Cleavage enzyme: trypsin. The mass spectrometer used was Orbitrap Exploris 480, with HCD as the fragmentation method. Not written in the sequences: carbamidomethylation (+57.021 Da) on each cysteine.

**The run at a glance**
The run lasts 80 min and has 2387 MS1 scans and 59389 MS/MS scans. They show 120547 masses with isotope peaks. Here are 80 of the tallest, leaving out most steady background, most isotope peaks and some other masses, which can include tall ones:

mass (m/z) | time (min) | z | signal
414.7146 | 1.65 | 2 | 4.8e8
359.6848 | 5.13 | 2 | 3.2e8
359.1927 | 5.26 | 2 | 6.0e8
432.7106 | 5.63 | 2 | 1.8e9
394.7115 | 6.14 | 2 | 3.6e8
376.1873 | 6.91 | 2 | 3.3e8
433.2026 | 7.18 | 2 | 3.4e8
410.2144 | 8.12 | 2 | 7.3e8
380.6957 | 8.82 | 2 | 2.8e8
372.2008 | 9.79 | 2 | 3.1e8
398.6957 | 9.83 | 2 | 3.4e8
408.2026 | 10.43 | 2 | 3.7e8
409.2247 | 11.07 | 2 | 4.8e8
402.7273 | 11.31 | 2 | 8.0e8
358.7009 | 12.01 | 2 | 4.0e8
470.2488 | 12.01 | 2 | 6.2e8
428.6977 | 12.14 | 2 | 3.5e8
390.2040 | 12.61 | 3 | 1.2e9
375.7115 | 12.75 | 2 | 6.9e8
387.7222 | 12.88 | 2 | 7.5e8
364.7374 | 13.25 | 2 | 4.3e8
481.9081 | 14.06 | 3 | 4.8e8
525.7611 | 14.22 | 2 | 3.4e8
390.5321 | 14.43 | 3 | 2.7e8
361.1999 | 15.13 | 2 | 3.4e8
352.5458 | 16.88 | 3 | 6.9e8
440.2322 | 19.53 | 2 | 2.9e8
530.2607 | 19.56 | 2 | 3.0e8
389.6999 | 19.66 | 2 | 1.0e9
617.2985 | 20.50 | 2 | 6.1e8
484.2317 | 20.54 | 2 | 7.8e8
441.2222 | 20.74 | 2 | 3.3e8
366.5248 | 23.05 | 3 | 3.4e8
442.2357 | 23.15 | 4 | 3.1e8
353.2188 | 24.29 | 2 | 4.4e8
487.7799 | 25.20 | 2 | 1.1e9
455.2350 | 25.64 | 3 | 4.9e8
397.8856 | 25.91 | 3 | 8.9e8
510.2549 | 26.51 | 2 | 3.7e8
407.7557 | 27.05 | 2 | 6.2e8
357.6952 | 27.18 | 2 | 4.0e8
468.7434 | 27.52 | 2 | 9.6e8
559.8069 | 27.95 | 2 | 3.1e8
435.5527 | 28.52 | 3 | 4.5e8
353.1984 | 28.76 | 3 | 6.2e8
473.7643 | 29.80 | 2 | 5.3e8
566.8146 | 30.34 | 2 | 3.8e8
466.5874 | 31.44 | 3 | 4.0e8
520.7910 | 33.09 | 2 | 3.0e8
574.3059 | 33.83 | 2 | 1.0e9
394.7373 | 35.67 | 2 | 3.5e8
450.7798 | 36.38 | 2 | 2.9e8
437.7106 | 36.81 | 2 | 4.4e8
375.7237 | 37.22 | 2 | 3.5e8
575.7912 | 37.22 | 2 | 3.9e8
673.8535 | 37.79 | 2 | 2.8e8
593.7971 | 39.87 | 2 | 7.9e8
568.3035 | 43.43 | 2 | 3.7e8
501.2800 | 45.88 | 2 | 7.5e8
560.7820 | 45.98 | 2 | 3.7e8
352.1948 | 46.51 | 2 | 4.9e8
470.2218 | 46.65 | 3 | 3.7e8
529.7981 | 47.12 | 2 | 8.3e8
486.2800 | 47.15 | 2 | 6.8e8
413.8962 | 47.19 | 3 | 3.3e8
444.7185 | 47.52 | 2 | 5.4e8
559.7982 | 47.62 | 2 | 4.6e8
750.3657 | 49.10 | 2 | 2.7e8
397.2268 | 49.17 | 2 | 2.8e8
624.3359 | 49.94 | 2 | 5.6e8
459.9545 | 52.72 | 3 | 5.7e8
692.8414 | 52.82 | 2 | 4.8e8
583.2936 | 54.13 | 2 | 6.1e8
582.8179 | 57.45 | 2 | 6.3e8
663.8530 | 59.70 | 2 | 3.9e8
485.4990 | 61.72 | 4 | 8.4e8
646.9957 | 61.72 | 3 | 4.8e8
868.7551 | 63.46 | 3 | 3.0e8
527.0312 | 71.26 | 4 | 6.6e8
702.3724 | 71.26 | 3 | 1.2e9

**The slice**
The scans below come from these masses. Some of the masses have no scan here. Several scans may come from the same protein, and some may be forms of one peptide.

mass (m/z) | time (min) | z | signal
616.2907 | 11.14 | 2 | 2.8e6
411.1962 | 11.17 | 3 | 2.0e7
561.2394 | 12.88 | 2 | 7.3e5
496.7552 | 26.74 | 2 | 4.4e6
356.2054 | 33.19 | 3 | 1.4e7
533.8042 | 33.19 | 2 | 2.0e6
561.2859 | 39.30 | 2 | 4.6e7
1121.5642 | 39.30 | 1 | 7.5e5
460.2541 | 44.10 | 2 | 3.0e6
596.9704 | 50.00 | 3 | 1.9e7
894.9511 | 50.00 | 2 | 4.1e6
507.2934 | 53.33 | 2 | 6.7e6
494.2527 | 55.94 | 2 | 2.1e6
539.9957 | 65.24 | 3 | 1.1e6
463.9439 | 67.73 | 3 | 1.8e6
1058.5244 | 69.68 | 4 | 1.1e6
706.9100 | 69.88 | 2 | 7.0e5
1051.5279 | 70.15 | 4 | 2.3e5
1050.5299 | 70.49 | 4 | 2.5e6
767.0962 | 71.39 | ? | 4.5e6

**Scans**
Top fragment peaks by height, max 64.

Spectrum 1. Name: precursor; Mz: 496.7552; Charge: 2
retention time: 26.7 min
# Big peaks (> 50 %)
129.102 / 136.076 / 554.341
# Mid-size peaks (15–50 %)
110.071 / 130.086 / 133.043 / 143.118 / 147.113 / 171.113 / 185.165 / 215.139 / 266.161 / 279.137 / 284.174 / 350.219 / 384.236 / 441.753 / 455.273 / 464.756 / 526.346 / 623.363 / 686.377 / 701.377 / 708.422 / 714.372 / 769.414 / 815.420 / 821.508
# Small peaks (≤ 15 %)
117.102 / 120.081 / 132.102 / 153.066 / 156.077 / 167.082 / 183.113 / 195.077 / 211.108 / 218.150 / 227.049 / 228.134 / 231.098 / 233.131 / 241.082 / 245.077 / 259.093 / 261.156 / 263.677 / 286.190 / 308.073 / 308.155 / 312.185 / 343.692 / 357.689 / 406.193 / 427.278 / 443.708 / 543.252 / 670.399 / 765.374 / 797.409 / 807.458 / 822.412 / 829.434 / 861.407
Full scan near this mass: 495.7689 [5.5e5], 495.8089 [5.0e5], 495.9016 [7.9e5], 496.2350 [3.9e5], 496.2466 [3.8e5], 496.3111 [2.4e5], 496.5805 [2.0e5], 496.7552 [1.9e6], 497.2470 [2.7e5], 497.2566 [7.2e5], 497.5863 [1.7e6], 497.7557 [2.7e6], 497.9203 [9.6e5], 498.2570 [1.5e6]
Assignment: VQRAVCM[+15.9949]L
Certainty: firm, 99%
Annotation: b5 = 554.341 | a5 = 526.346 | b6 = 714.372 | y2-CH4SO = 215.139 | parent-CH4SO²⁺ = 464.756 | C(cam) immonium = 133.043 | b4 = 455.273 | a6 = 686.377 | b3 = 384.236 | y6-CH4SO = 701.377 | y2 = 279.137 | a4 = 427.278 | b7 = 861.407 | b2 = 228.134 | b6²⁺ = 357.689 | b7-CH4SO = 797.409 | y1 = 132.102 | y7-CH4SO = 829.434 | y6 = 765.374 | b2-NH3 = 211.108

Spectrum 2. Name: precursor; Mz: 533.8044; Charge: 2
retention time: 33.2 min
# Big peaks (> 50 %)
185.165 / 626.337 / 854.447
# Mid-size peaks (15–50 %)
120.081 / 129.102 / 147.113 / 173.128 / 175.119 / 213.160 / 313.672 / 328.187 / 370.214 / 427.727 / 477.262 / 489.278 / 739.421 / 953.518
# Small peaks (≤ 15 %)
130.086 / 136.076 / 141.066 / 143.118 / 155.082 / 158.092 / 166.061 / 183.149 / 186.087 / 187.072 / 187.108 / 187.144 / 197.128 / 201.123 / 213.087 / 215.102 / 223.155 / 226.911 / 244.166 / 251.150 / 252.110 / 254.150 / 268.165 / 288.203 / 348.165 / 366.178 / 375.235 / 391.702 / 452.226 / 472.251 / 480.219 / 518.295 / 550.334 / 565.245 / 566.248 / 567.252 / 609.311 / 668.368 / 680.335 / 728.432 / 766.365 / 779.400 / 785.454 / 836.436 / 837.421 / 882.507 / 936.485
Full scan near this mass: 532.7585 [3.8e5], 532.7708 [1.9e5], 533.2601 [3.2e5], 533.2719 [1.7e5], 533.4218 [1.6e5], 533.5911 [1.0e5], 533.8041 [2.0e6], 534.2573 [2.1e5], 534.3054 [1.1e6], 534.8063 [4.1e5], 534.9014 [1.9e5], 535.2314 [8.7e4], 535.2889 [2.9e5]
Assignment: IVDLHNSLR
Certainty: firm, 99%
Annotation: y7 = 854.447 | a2 = 185.165 | y5 = 626.337 | y4 = 489.278 | y5²⁺ = 313.672 | y6 = 739.421 | b3 = 328.187 | y8²⁺ = 477.262 | y6²⁺ = 370.214 | y7²⁺ = 427.727 | y8 = 953.518 | y1 = 175.119 | b2 = 213.160 | internal-SL-CO = 173.128 | internal-SL = 201.123 | y3 = 375.235 | internal-LH = 251.150 | internal-DLH = 366.178 | y7-NH3 = 837.421 | y5-NH3 = 609.311 | internal-HN = 252.110 | y4-NH3 = 472.251 | internal-VD = 215.102 | y1-NH3 = 158.092 | y2 = 288.203 | internal-LH-CO = 223.155 | internal-DLHN = 480.219 | internal-LHNS = 452.226 | internal-VD-CO = 187.108 | y7-H2O = 836.436 | y8-NH3 = 936.485 | b7 = 779.400

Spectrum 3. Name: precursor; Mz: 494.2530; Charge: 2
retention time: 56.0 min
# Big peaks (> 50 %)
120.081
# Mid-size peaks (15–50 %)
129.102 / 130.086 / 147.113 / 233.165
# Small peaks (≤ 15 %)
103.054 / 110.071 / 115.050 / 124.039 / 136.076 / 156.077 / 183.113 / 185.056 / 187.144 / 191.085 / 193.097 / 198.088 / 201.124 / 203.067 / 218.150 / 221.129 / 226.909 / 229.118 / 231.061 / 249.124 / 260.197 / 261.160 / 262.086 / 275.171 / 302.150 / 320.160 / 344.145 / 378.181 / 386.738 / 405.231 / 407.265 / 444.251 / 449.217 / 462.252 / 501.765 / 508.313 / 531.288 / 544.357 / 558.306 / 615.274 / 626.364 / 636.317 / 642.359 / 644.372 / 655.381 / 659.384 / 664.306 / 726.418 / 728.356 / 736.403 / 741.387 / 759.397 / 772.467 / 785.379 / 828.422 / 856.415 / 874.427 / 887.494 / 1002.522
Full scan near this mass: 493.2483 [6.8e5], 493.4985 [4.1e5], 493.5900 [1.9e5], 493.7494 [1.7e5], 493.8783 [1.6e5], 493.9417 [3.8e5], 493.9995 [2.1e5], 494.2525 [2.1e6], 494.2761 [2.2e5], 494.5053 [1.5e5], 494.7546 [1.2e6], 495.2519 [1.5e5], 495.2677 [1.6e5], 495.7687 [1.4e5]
Assignment: GGM[+15.9949]AFTFLK
Certainty: firm, 99%
Annotation: F immonium = 120.081 | y1 = 147.113 | y1-H2O = 129.102 | internal-FL-CO = 233.165 | y1-NH3 = 130.086 | y6 = 726.418 | y2 = 260.197 | b3 = 262.086 | y5 = 655.381 | y4 = 508.313 | y3 = 407.265 | internal-FT = 249.124 | internal-AFT = 320.160 | internal-AFT-H2O = 302.150 | b7-CH4SO = 664.306 | internal-FT-CO = 221.129 | b2 = 115.050 | internal-FL = 261.160 | b3-CH4SO = 198.088 | parent-CH4SO²⁺ = 462.252

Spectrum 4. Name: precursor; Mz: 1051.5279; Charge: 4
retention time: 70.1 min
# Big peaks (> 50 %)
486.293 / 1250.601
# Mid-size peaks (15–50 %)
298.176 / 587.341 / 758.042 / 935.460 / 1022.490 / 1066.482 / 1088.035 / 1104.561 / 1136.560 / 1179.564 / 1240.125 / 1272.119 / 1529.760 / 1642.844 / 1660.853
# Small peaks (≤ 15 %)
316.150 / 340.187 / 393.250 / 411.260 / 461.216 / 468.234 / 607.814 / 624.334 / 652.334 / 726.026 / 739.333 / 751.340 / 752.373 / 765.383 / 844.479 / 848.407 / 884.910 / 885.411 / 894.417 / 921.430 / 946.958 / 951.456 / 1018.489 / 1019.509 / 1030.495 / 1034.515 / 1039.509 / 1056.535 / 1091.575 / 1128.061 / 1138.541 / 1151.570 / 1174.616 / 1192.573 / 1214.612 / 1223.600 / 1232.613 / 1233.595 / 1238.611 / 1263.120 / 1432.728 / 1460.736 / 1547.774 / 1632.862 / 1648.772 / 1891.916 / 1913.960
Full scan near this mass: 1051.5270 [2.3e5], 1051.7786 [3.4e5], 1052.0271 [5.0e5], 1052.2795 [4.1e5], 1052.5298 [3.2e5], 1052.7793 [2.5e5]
Assignment: LDSPVSNSEHIAPLSLPSSPPSVGSVCHIM[+15.9949]GW[+3.9949]GSITPIEK
Certainty: tentative, 40%
Competing matches: anything else (tentative, 60%)
Annotation: y4 = 486.293 | b12 = 1250.601 | y21²⁺ = 1136.560 | y21³⁺ = 758.042 | y24²⁺ = 1272.119 | y21-CH4SO²⁺ = 1104.561 | y5 = 587.341 | b11 = 1179.564 | b16 = 1660.853 | internal-PLS = 298.176 | y20²⁺ = 1088.035 | b15-H2O = 1529.760 | b10 = 1066.482 | y24-CH4SO²⁺ = 1240.125 | b16-H2O = 1642.844 | y8 = 844.479 | y11-CH4SO = 1174.616 | y10 = 1091.575 | b15 = 1547.774 | internal-PIE = 340.187 | y11 = 1238.611 | b3 = 316.150 | b15-H2O²⁺ = 765.383 | a11 = 1151.570 | b14 = 1460.736 | y19²⁺ = 1039.509 | y24³⁺ = 848.407 | y14 = 1648.772 | a16 = 1632.862 | y23²⁺ = 1223.600 | y17 = 1891.916 | y19-H2O²⁺ = 1030.495 | y24-H2O²⁺ = 1263.120 | internal-PLSL = 411.260 | b19-H2O = 1913.960

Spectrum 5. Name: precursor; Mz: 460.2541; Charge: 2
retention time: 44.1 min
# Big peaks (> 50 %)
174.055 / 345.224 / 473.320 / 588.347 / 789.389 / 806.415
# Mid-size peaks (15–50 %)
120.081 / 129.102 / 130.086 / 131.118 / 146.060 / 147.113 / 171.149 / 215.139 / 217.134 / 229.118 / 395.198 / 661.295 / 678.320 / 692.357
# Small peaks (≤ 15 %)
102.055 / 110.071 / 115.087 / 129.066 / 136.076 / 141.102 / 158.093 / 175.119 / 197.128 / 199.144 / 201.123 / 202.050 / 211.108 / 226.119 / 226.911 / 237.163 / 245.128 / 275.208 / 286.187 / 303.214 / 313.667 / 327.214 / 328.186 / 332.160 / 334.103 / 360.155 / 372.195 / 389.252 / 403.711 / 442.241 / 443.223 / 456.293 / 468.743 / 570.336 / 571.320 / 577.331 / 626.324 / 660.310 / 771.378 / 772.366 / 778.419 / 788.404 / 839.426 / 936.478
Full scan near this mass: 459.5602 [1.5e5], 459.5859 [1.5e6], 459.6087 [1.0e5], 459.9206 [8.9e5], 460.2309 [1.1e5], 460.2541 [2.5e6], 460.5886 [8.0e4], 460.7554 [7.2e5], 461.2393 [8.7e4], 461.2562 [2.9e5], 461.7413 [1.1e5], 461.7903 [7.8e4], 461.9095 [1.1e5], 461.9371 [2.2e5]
Assignment: LW[+31.9898]DGIRK
Certainty: tentative, 55%
Competing matches: W[+31.9898]LDGIRK (speculative, 15%); anything else (speculative, 30%)
The order of two neighbouring residues is in doubt.
Annotation for the first candidate: y6 = 806.415 | y4 = 473.320 | y5 = 588.347 | y6-NH3 = 789.389 | y1-H2O = 129.102 | y1 = 147.113 | y1-NH3 = 130.086 | y6-NH3²⁺ = 395.198 | y4-NH3 = 456.293 | y5-NH3 = 571.320 | y6-H2O = 788.404 | y2-NH3 = 286.187 | internal-DGIR = 442.241 | y5-H2O = 570.336 | y6²⁺ = 403.711 | y2 = 303.214 | b2 = 332.160 | y4²⁺ = 237.163 | internal-GIR = 327.214

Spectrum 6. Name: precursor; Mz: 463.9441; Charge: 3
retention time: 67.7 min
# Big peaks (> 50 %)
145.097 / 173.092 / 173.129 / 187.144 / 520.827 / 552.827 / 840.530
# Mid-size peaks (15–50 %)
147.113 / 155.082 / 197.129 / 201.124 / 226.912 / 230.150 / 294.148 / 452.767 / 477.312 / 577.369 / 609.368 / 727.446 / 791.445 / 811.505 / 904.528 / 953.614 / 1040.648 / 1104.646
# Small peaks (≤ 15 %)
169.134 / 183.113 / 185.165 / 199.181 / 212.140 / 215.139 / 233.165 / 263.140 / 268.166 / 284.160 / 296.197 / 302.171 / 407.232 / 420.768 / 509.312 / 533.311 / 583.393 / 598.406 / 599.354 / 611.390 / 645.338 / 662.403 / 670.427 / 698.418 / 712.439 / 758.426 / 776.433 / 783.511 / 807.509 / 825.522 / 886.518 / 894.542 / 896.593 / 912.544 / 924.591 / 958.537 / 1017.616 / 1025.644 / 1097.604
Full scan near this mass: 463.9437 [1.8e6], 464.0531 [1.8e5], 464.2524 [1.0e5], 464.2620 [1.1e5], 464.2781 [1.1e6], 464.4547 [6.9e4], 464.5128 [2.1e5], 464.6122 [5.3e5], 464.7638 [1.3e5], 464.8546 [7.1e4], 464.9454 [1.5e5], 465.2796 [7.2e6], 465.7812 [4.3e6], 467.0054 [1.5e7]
Assignment: ATLSLLERVLM[+15.9949]K
Certainty: firm, 99%
Annotation: a2 = 145.097 | y9²⁺ = 552.827 | b2 = 173.092 | y7-CH4SO = 840.530 | y9-CH4SO²⁺ = 520.827 | y7 = 904.528 | y1 = 147.113 | y9-CH4SO = 1040.648 | y2 = 294.148 | y6 = 791.445 | y10-CH4SO²⁺ = 577.369 | y6-CH4SO = 727.446 | y8-CH4SO = 953.614 | y2-CH4SO = 230.150 | y9 = 1104.646 | y10²⁺ = 609.368 | y8-CH4SO²⁺ = 477.312 | y7²⁺ = 452.767 | b2-H2O = 155.082 | y8 = 1017.616 | y8²⁺ = 509.312 | b3-H2O = 268.166 | y5-CH4SO = 598.406 | y7-CH4SO²⁺ = 420.768 | y3 = 407.232 | internal-TLS-H2O = 284.160 | y5 = 662.403 | y7-H2O = 886.518 | internal-TLS = 302.171

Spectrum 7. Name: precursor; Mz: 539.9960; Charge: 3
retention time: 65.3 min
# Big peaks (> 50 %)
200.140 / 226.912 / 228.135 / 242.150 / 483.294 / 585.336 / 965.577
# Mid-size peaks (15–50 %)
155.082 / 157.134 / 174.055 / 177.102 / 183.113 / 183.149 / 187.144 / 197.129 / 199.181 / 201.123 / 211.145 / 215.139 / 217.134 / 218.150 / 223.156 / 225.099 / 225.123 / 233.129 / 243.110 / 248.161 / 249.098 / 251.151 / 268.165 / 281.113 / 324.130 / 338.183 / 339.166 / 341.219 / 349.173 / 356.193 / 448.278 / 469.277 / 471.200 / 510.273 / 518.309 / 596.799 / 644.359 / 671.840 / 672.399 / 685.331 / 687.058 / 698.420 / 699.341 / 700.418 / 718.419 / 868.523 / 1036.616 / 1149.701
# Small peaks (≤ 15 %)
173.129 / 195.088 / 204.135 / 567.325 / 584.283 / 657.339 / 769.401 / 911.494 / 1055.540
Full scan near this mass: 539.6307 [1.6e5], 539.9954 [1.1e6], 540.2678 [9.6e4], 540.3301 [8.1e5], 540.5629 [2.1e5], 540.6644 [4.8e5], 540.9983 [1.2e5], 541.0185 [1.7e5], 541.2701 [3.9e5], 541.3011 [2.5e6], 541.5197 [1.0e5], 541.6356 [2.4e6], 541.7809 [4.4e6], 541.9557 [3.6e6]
Assignment: IQNLLAPGIIHSLTK
Certainty: firm, 99%
Annotation: y9 = 965.577 | y9²⁺ = 483.294 | b2 = 242.150 | y5 = 585.336 | internal-NLL = 341.219 | y6 = 698.420 | b3 = 356.193 | y10 = 1036.616 | y8 = 868.523 | y4 = 448.278 | b2-NH3 = 225.123 | b3-NH3 = 339.166 | b3-H2O = 338.183 | y2 = 248.161 | internal-PGI = 268.165 | b4 = 469.277 | internal-PGIIH = 518.309 | y11 = 1149.701 | y5-H2O = 567.325

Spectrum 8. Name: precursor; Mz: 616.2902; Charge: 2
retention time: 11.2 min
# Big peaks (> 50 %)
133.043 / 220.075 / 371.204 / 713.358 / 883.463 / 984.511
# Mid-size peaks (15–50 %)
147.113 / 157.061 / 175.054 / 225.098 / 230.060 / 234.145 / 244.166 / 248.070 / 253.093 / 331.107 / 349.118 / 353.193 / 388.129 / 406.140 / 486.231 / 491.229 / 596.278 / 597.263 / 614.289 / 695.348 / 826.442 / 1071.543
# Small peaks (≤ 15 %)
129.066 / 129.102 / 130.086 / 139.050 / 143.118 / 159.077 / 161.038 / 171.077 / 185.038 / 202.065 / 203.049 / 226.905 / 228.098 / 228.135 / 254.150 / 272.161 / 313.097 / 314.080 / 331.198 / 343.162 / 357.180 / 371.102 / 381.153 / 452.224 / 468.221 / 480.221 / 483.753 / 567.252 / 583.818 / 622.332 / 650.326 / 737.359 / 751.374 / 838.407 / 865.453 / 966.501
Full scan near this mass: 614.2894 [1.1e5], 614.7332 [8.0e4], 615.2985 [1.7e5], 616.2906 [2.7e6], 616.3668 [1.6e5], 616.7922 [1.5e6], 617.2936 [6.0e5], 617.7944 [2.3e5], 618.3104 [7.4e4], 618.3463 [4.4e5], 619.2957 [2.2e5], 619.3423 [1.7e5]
Assignment: CSTGIVQDHSK
Certainty: firm, 99%
Annotation: y6 = 713.358 | a1 = 133.043 | a2 = 220.075 | y8 = 883.463 | y9 = 984.511 | y3 = 371.204 | b2 = 248.070 | b3-H2O = 331.107 | y5 = 614.289 | y4 = 486.231 | y2 = 234.145 | y7 = 826.442 | b2-H2O = 230.060 | y10 = 1071.543 | b4-H2O = 388.129 | y5-H2O = 596.278 | b4 = 406.140 | internal-HS = 225.098 | y5-NH3 = 597.263 | b3 = 349.118 | y1 = 147.113 | y3-H2O = 353.193 | y6-H2O = 695.348 | internal-DH = 253.093 | y1-H2O = 129.102 | y9-H2O = 966.501 | y8-H2O = 865.453 | internal-VQDH = 480.221 | y9-H2O²⁺ = 483.753 | internal-TGI = 272.161 | y6²⁺ = 357.180 | y4-H2O = 468.221 | internal-QDH = 381.153 | internal-TGI-H2O = 254.150 | y1-NH3 = 130.086 | internal-VQD = 343.162 | internal-TG = 159.077 | internal-VQ = 228.135

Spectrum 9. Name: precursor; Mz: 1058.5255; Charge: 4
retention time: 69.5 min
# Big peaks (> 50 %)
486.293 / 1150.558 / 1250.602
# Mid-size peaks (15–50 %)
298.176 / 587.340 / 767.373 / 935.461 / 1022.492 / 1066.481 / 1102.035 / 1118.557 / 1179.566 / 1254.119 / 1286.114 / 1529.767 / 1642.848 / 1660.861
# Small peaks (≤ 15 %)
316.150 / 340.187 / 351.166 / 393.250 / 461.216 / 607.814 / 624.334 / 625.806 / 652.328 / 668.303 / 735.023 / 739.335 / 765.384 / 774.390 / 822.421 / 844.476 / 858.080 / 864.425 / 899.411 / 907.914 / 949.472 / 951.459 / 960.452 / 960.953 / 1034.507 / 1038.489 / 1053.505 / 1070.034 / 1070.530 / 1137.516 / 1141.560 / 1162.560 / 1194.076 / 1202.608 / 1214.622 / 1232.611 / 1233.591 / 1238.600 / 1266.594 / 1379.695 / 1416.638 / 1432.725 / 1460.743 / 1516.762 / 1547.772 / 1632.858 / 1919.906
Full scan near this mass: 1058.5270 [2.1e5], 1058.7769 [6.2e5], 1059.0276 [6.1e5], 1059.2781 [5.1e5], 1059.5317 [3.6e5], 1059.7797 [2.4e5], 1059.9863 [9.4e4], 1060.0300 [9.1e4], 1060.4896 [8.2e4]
Assignment: LDSPVSNSEHIAPLSLPSSPPSVGSVCHIM[+15.9949]GW[+31.9898]GSITPIEK
Certainty: tentative, 40%
Competing matches: anything else (tentative, 60%)
Annotation: y4 = 486.293 | b12 = 1250.602 | y21²⁺ = 1150.558 | y21³⁺ = 767.373 | b11 = 1179.566 | y5 = 587.340 | y21-CH4SO²⁺ = 1118.557 | y24²⁺ = 1286.114 | b16 = 1660.861 | b10 = 1066.481 | y24-CH4SO²⁺ = 1254.119 | internal-PLS = 298.176 | y20²⁺ = 1102.035 | b16-H2O = 1642.848 | b15-H2O = 1529.767 | b15 = 1547.772 | y22²⁺ = 1194.076 | y20-CH4SO²⁺+i = 1070.530 | y17²⁺+i = 960.953 | internal-PIE = 340.187 | y11 = 1266.594 | b28³⁺ = 951.459 | y11-CH4SO = 1202.608 | b14 = 1460.743 | y17²⁺ = 960.452 | y17 = 1919.906 | y12 = 1379.695 | b15-H2O²⁺ = 765.384 | y20-CH4SO²⁺ = 1070.034 | b3 = 316.150 | y20³⁺ = 735.023 | y21-H2O²⁺ = 1141.560 | y19²⁺ = 1053.505 | y8 = 844.476 | b12²⁺ = 625.806 | b16-NH3²⁺ = 822.421 | a16 = 1632.858 | y13 = 1516.762 | a10 = 1038.489 | b15²⁺ = 774.390

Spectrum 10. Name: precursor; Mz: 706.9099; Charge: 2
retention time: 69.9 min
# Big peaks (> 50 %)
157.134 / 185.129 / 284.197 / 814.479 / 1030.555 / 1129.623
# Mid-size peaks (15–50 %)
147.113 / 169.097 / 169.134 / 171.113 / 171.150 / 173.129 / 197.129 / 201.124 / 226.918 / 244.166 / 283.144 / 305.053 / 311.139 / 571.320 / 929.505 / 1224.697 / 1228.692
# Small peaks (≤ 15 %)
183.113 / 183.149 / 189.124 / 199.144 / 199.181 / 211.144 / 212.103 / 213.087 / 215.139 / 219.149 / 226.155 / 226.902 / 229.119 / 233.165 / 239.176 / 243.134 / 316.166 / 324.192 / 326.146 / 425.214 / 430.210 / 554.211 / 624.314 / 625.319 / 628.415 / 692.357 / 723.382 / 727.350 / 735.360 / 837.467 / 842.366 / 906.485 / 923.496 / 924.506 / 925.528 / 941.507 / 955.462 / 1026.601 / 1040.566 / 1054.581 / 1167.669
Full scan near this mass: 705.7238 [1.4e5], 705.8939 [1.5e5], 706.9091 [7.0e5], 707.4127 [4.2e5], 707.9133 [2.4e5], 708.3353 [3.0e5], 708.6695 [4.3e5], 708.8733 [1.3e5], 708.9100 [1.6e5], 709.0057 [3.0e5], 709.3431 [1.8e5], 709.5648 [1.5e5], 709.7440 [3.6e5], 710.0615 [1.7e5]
Assignment: AIVVTDGERILGLG
Certainty: firm, 99%
Annotation: b2 = 185.129 | y10 = 1030.555 | a2 = 157.134 | y11 = 1129.623 | b3 = 284.197 | y8 = 814.479 | y9 = 929.505 | y12 = 1228.692 | internal-VT = 201.124 | y2-H2O = 171.113 | b12 = 1224.697 | internal-VT-CO = 173.129 | internal-VV-CO = 171.150 | b9 = 941.507 | internal-VV = 199.144 | b9-H2O = 923.496 | b11 = 1167.669 | a10 = 1026.601 | internal-VT-H2O = 183.113 | y6 = 628.415 | y2 = 189.124 | b10 = 1054.581

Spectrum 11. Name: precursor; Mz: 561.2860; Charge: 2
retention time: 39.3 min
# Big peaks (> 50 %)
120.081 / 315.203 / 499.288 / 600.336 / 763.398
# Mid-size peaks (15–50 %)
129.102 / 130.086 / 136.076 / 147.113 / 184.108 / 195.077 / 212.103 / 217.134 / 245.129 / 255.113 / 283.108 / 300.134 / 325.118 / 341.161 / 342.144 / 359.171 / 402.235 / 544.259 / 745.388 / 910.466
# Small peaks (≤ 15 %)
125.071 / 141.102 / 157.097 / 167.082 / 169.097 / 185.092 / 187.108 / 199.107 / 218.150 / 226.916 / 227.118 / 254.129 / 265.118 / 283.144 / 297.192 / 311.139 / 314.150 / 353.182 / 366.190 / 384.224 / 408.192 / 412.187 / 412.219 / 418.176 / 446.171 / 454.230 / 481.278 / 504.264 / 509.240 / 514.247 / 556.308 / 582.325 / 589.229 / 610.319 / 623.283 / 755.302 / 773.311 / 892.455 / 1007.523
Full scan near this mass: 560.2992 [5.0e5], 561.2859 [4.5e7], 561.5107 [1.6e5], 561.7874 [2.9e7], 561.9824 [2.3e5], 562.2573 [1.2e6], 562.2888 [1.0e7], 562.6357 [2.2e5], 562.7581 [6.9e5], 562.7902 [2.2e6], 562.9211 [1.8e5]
Assignment: NPFYTPSPAK
Certainty: firm, 99%
Annotation: y5 = 499.288 | y3 = 315.203 | y7 = 763.398 | y6 = 600.336 | F immonium = 120.081 | y8 = 910.466 | y1 = 147.113 | internal-PF-CO = 217.134 | b3-NH3 = 342.144 | b3 = 359.171 | Y immonium = 136.076 | y4 = 402.235 | a2 = 184.108 | y1-H2O = 129.102 | b2 = 212.103 | internal-PF = 245.129 | y1-NH3 = 130.086 | b2-NH3 = 195.077 | y7-H2O = 745.388 | b3-H2O = 341.161 | y5-H2O = 481.278 | internal-FY-CO = 283.144 | y2 = 218.150 | y9²⁺ = 504.264 | internal-PSPA = 353.182 | y3-H2O = 297.192 | y6-H2O = 582.325 | internal-PA = 169.097 | internal-PS-H2O = 167.082 | internal-PS = 185.092 | internal-FY = 311.139 | internal-PFY = 408.192 | y8-H2O = 892.455 | internal-YT = 265.118 | internal-PA-CO = 141.102 | internal-PFYT = 509.240 | internal-TP = 199.107 | y4-H2O = 384.224 | internal-FYT = 412.187 | b5 = 623.283 | internal-PS-CO = 157.097 | y9 = 1007.523

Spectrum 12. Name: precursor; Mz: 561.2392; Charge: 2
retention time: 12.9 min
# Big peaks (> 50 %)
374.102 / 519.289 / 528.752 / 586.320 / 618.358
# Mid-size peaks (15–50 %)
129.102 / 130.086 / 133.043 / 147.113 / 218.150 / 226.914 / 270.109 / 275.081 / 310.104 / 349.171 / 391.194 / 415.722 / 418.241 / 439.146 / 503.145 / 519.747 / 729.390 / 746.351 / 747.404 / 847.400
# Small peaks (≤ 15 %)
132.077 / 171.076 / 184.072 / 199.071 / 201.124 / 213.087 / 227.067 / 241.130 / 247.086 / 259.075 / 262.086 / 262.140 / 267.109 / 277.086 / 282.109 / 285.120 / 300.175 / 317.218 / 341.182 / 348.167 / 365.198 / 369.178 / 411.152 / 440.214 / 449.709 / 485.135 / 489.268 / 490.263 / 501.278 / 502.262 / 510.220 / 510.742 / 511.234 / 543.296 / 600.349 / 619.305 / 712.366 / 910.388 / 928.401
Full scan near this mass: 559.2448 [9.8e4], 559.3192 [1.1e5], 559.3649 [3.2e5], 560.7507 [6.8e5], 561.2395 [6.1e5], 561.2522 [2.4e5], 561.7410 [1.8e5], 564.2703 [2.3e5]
Assignment: GGCTCPGDVAK
Certainty: firm, 99%
Annotation: y6 = 586.320 | y1 = 147.113 | C(cam) immonium = 133.043 | y1-H2O = 129.102 | y1-NH3 = 130.086 | b3 = 275.081 | y8 = 847.400 | internal-PGD = 270.109 | y2 = 218.150 | y7 = 746.351 | internal-PGDV = 369.178 | y3 = 317.218 | internal-PGDVA = 440.214 | y2-NH3 = 201.124 | y5 = 489.268 | a3 = 247.086

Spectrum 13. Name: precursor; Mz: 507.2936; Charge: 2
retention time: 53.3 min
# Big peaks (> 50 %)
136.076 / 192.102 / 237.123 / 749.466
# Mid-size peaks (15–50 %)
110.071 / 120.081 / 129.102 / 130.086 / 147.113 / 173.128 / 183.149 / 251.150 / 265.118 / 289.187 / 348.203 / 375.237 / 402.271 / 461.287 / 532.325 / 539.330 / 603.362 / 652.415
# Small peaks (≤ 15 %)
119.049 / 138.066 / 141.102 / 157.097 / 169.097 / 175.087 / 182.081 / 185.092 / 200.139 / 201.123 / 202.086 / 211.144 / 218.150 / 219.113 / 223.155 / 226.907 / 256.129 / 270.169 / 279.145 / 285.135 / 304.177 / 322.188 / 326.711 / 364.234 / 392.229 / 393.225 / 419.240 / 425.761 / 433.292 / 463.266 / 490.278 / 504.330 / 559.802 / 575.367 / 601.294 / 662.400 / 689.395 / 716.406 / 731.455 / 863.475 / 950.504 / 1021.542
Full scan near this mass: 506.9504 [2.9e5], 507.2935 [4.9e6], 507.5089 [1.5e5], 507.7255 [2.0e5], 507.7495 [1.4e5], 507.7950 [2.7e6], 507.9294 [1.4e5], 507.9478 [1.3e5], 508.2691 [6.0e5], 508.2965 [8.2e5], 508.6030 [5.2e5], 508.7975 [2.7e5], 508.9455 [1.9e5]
Assignment: YTPLHIAAK
Certainty: firm, 99%
Annotation: Y immonium = 136.076 | a2 = 237.123 | y7 = 749.466 | y7²⁺ = 375.237 | y5 = 539.330 | H immonium = 110.071 | internal-PLH = 348.203 | internal-PL-CO = 183.149 | y1-H2O = 129.102 | y1 = 147.113 | y6 = 652.415 | internal-PLHIA = 532.325 | internal-PLHI = 461.287 | internal-PLHIAA = 603.362 | y4 = 402.271 | internal-LH = 251.150 | y1-NH3 = 130.086 | y3 = 289.187 | b2 = 265.118 | y2 = 218.150 | y5²⁺ = 270.169 | internal-LH-CO = 223.155 | y2-NH3 = 201.123 | internal-PL = 211.144 | internal-HIAA = 393.225 | internal-HIA = 322.188 | y6²⁺ = 326.711 | y8²⁺ = 425.761 | y2-H2O = 200.139 | internal-LHI = 364.234

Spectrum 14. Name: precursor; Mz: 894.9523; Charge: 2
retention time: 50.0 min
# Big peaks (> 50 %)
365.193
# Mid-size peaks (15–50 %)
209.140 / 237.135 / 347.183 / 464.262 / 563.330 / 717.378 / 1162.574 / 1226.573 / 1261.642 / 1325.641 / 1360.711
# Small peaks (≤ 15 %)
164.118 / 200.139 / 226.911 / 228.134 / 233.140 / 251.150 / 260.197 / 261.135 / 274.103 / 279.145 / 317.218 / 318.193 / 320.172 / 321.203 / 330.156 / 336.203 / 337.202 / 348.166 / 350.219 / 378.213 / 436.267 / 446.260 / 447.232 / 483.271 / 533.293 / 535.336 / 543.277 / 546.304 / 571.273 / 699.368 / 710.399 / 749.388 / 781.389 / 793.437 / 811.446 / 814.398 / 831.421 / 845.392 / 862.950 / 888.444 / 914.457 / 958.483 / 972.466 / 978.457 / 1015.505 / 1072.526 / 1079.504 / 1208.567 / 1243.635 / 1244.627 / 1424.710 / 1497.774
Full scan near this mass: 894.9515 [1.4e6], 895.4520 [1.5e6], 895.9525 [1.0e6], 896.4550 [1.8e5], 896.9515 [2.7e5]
Assignment: NLHVVFTM[+15.9949]NPSSEGLK
Certainty: firm, 99%
Annotation: b3 = 365.193 | b4 = 464.262 | y12-CH4SO = 1261.642 | b3-H2O = 347.183 | y7 = 717.378 | internal-HV = 237.135 | y12 = 1325.641 | internal-HV-CO = 209.140 | y11-CH4SO = 1162.574 | y11 = 1226.573 | b5 = 563.330 | y13-CH4SO = 1360.711 | y13 = 1424.710 | y10-CH4SO = 1015.505 | a2 = 200.139 | y3 = 317.218 | y8 = 831.421 | y10 = 1079.504 | a4 = 436.267 | internal-HVV = 336.203 | y14²⁺ = 781.389 | y5 = 533.293 | y9-CH4SO = 914.457 | b3-NH3 = 348.166 | y4 = 446.260 | b6 = 710.399 | internal-LH = 251.150 | b9 = 1072.526 | y9 = 978.457 | y14-CH4SO²⁺ = 749.388 | y2 = 260.197 | b4-NH3 = 447.232 | a5 = 535.336 | y14-CH4SO = 1497.774 | internal-LHV = 350.219 | b2 = 228.134 | y7-H2O = 699.368 | internal-PSSEGL = 571.273 | parent-CH4SO²⁺ = 862.950 | b5-NH3 = 546.304 | internal-SEG = 274.103 | b7 = 811.446 | internal-HVVF = 483.271 | y8-NH3 = 814.398 | b8 = 958.483 | b7-H2O = 793.437 | y11-H2O = 1208.567 | a3 = 337.202

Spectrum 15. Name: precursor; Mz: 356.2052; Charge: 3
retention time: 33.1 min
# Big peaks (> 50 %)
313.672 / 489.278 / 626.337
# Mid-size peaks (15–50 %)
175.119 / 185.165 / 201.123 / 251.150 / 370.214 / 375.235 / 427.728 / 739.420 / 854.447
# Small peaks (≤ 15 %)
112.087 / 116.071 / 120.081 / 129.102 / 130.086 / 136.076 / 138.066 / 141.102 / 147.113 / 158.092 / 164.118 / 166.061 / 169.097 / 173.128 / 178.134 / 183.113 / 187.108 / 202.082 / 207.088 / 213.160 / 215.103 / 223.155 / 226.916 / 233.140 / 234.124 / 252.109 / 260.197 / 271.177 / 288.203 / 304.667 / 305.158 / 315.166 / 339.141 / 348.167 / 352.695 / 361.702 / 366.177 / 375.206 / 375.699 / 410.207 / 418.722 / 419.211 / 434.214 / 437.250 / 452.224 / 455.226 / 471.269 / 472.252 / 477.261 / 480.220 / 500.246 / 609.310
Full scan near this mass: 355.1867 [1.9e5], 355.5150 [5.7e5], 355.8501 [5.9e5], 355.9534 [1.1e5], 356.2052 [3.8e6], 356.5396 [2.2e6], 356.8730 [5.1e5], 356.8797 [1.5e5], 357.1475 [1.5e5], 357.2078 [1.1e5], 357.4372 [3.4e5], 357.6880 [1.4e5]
Same neutral mass as scan 2, at another charge and at about the same time. Shared peaks include scan 2's y4, y5, y5²⁺, y6, y6²⁺, y7, y7²⁺ and y8²⁺.
Assignment: IVDLHNSLR
Certainty: firm, 99%
Annotation: y5²⁺ = 313.672 | y4 = 489.278 | y5 = 626.337 | a2 = 185.165 | internal-SL = 201.123 | y1 = 175.119 | y3 = 375.235 | y7²⁺ = 427.728 | y6²⁺ = 370.214 | y7 = 854.447 | y6 = 739.420 | internal-LH = 251.150 | internal-VD = 215.103 | y4-NH3 = 472.252 | internal-DLH = 366.177 | internal-HN = 252.109 | y5-NH3²⁺ = 305.158 | internal-VD-CO = 187.108 | internal-SL-CO = 173.128 | y8²⁺ = 477.261 | y5-NH3 = 609.310 | y1-NH3 = 158.092 | internal-LH-CO = 223.155 | y2 = 288.203 | y2-NH3 = 271.177 | b2 = 213.160 | y7-NH3²⁺ = 419.211 | internal-LHNS = 452.224 | y5-H2O²⁺ = 304.667 | y4-H2O = 471.269 | y7-H2O²⁺ = 418.722 | y6-NH3²⁺ = 361.702 | internal-NS = 202.082 | internal-HNS = 339.141 | internal-SL-H2O = 183.113 | internal-DLHN = 480.220 | internal-NSL = 315.166 | R-NH3 immonium = 112.087

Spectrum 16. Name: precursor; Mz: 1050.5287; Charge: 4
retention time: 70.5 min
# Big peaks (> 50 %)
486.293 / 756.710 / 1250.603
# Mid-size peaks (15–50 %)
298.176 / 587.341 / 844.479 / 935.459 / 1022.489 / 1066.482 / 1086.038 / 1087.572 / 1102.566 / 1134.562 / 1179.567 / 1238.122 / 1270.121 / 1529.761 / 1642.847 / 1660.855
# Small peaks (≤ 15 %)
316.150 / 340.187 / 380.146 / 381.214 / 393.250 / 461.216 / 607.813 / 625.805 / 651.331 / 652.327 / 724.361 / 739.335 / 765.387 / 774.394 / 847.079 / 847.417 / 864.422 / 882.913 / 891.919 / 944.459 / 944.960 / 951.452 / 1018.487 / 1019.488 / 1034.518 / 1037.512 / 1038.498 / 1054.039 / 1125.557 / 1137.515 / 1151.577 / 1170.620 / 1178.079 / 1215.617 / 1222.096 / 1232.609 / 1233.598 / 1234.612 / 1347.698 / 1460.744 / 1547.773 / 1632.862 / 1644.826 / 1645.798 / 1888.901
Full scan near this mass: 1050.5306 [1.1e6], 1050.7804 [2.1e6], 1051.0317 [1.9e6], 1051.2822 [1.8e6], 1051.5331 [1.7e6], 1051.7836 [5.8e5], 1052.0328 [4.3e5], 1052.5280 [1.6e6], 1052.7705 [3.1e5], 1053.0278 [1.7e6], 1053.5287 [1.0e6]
Assignment: LDSPVSNSEHIAPLSLPSSPPSVGSVCHIM[+15.9949]GWGSITPIEK
Certainty: good, 90%
Annotation: y4 = 486.293 | b12 = 1250.603 | y21³⁺ = 756.710 | y21²⁺ = 1134.562 | b11 = 1179.567 | y5 = 587.341 | b16 = 1660.855 | y21-CH4SO²⁺ = 1102.566 | y20²⁺ = 1086.038 | y24²⁺ = 1270.121 | b10 = 1066.482 | internal-PLS = 298.176 | y8 = 844.479 | y17-H2O²⁺ = 935.459 | y24-CH4SO²⁺ = 1238.122 | b16-H2O = 1642.847 | b15-H2O = 1529.761 | y10 = 1087.572 | y11 = 1234.612 | b15 = 1547.773 | y24³⁺+i = 847.417 | y17²⁺+i = 944.960 | internal-PIE = 340.187 | y11-CH4SO = 1170.620 | b15-H2O²⁺ = 765.387 | b3 = 316.150 | y12 = 1347.698 | y22²⁺ = 1178.079 | y20-CH4SO²⁺ = 1054.039 | y17²⁺ = 944.459 | b15²⁺ = 774.394 | b14 = 1460.744 | a11 = 1151.577 | y21-H2O²⁺ = 1125.557 | y19²⁺ = 1037.512 | a16 = 1632.862 | internal-PPSV = 381.214 | y24³⁺ = 847.079 | y20³⁺ = 724.361 | b12²⁺ = 625.805

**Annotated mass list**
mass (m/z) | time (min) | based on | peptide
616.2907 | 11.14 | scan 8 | CSTGIVQDHSK
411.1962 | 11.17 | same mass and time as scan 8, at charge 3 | CSTGIVQDHSK
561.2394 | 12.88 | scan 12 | GGCTCPGDVAK
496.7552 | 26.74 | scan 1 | VQRAVCM[+15.9949]L
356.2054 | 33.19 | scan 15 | IVDLHNSLR
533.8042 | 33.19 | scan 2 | IVDLHNSLR
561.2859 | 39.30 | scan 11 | NPFYTPSPAK
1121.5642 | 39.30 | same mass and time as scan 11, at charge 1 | NPFYTPSPAK
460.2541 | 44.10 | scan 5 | LW[+31.9898]DGIRK (uncertain)
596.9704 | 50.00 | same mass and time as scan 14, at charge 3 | NLHVVFTM[+15.9949]NPSSEGLK
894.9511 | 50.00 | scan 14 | NLHVVFTM[+15.9949]NPSSEGLK
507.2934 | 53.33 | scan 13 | YTPLHIAAK
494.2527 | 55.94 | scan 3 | GGM[+15.9949]AFTFLK
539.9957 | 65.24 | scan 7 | IQNLLAPGIIHSLTK
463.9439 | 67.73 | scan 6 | ATLSLLERVLM[+15.9949]K
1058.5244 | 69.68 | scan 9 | LDSPVSNSEHIAPLSLPSSPPSVGSVCHIM[+15.9949]GW[+31.9898]GSITPIEK (only a guess)
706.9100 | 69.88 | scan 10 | AIVVTDGERILGLG
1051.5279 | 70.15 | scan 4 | LDSPVSNSEHIAPLSLPSSPPSVGSVCHIM[+15.9949]GW[+3.9949]GSITPIEK (only a guess)
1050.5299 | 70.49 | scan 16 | LDSPVSNSEHIAPLSLPSSPPSVGSVCHIM[+15.9949]GWGSITPIEK
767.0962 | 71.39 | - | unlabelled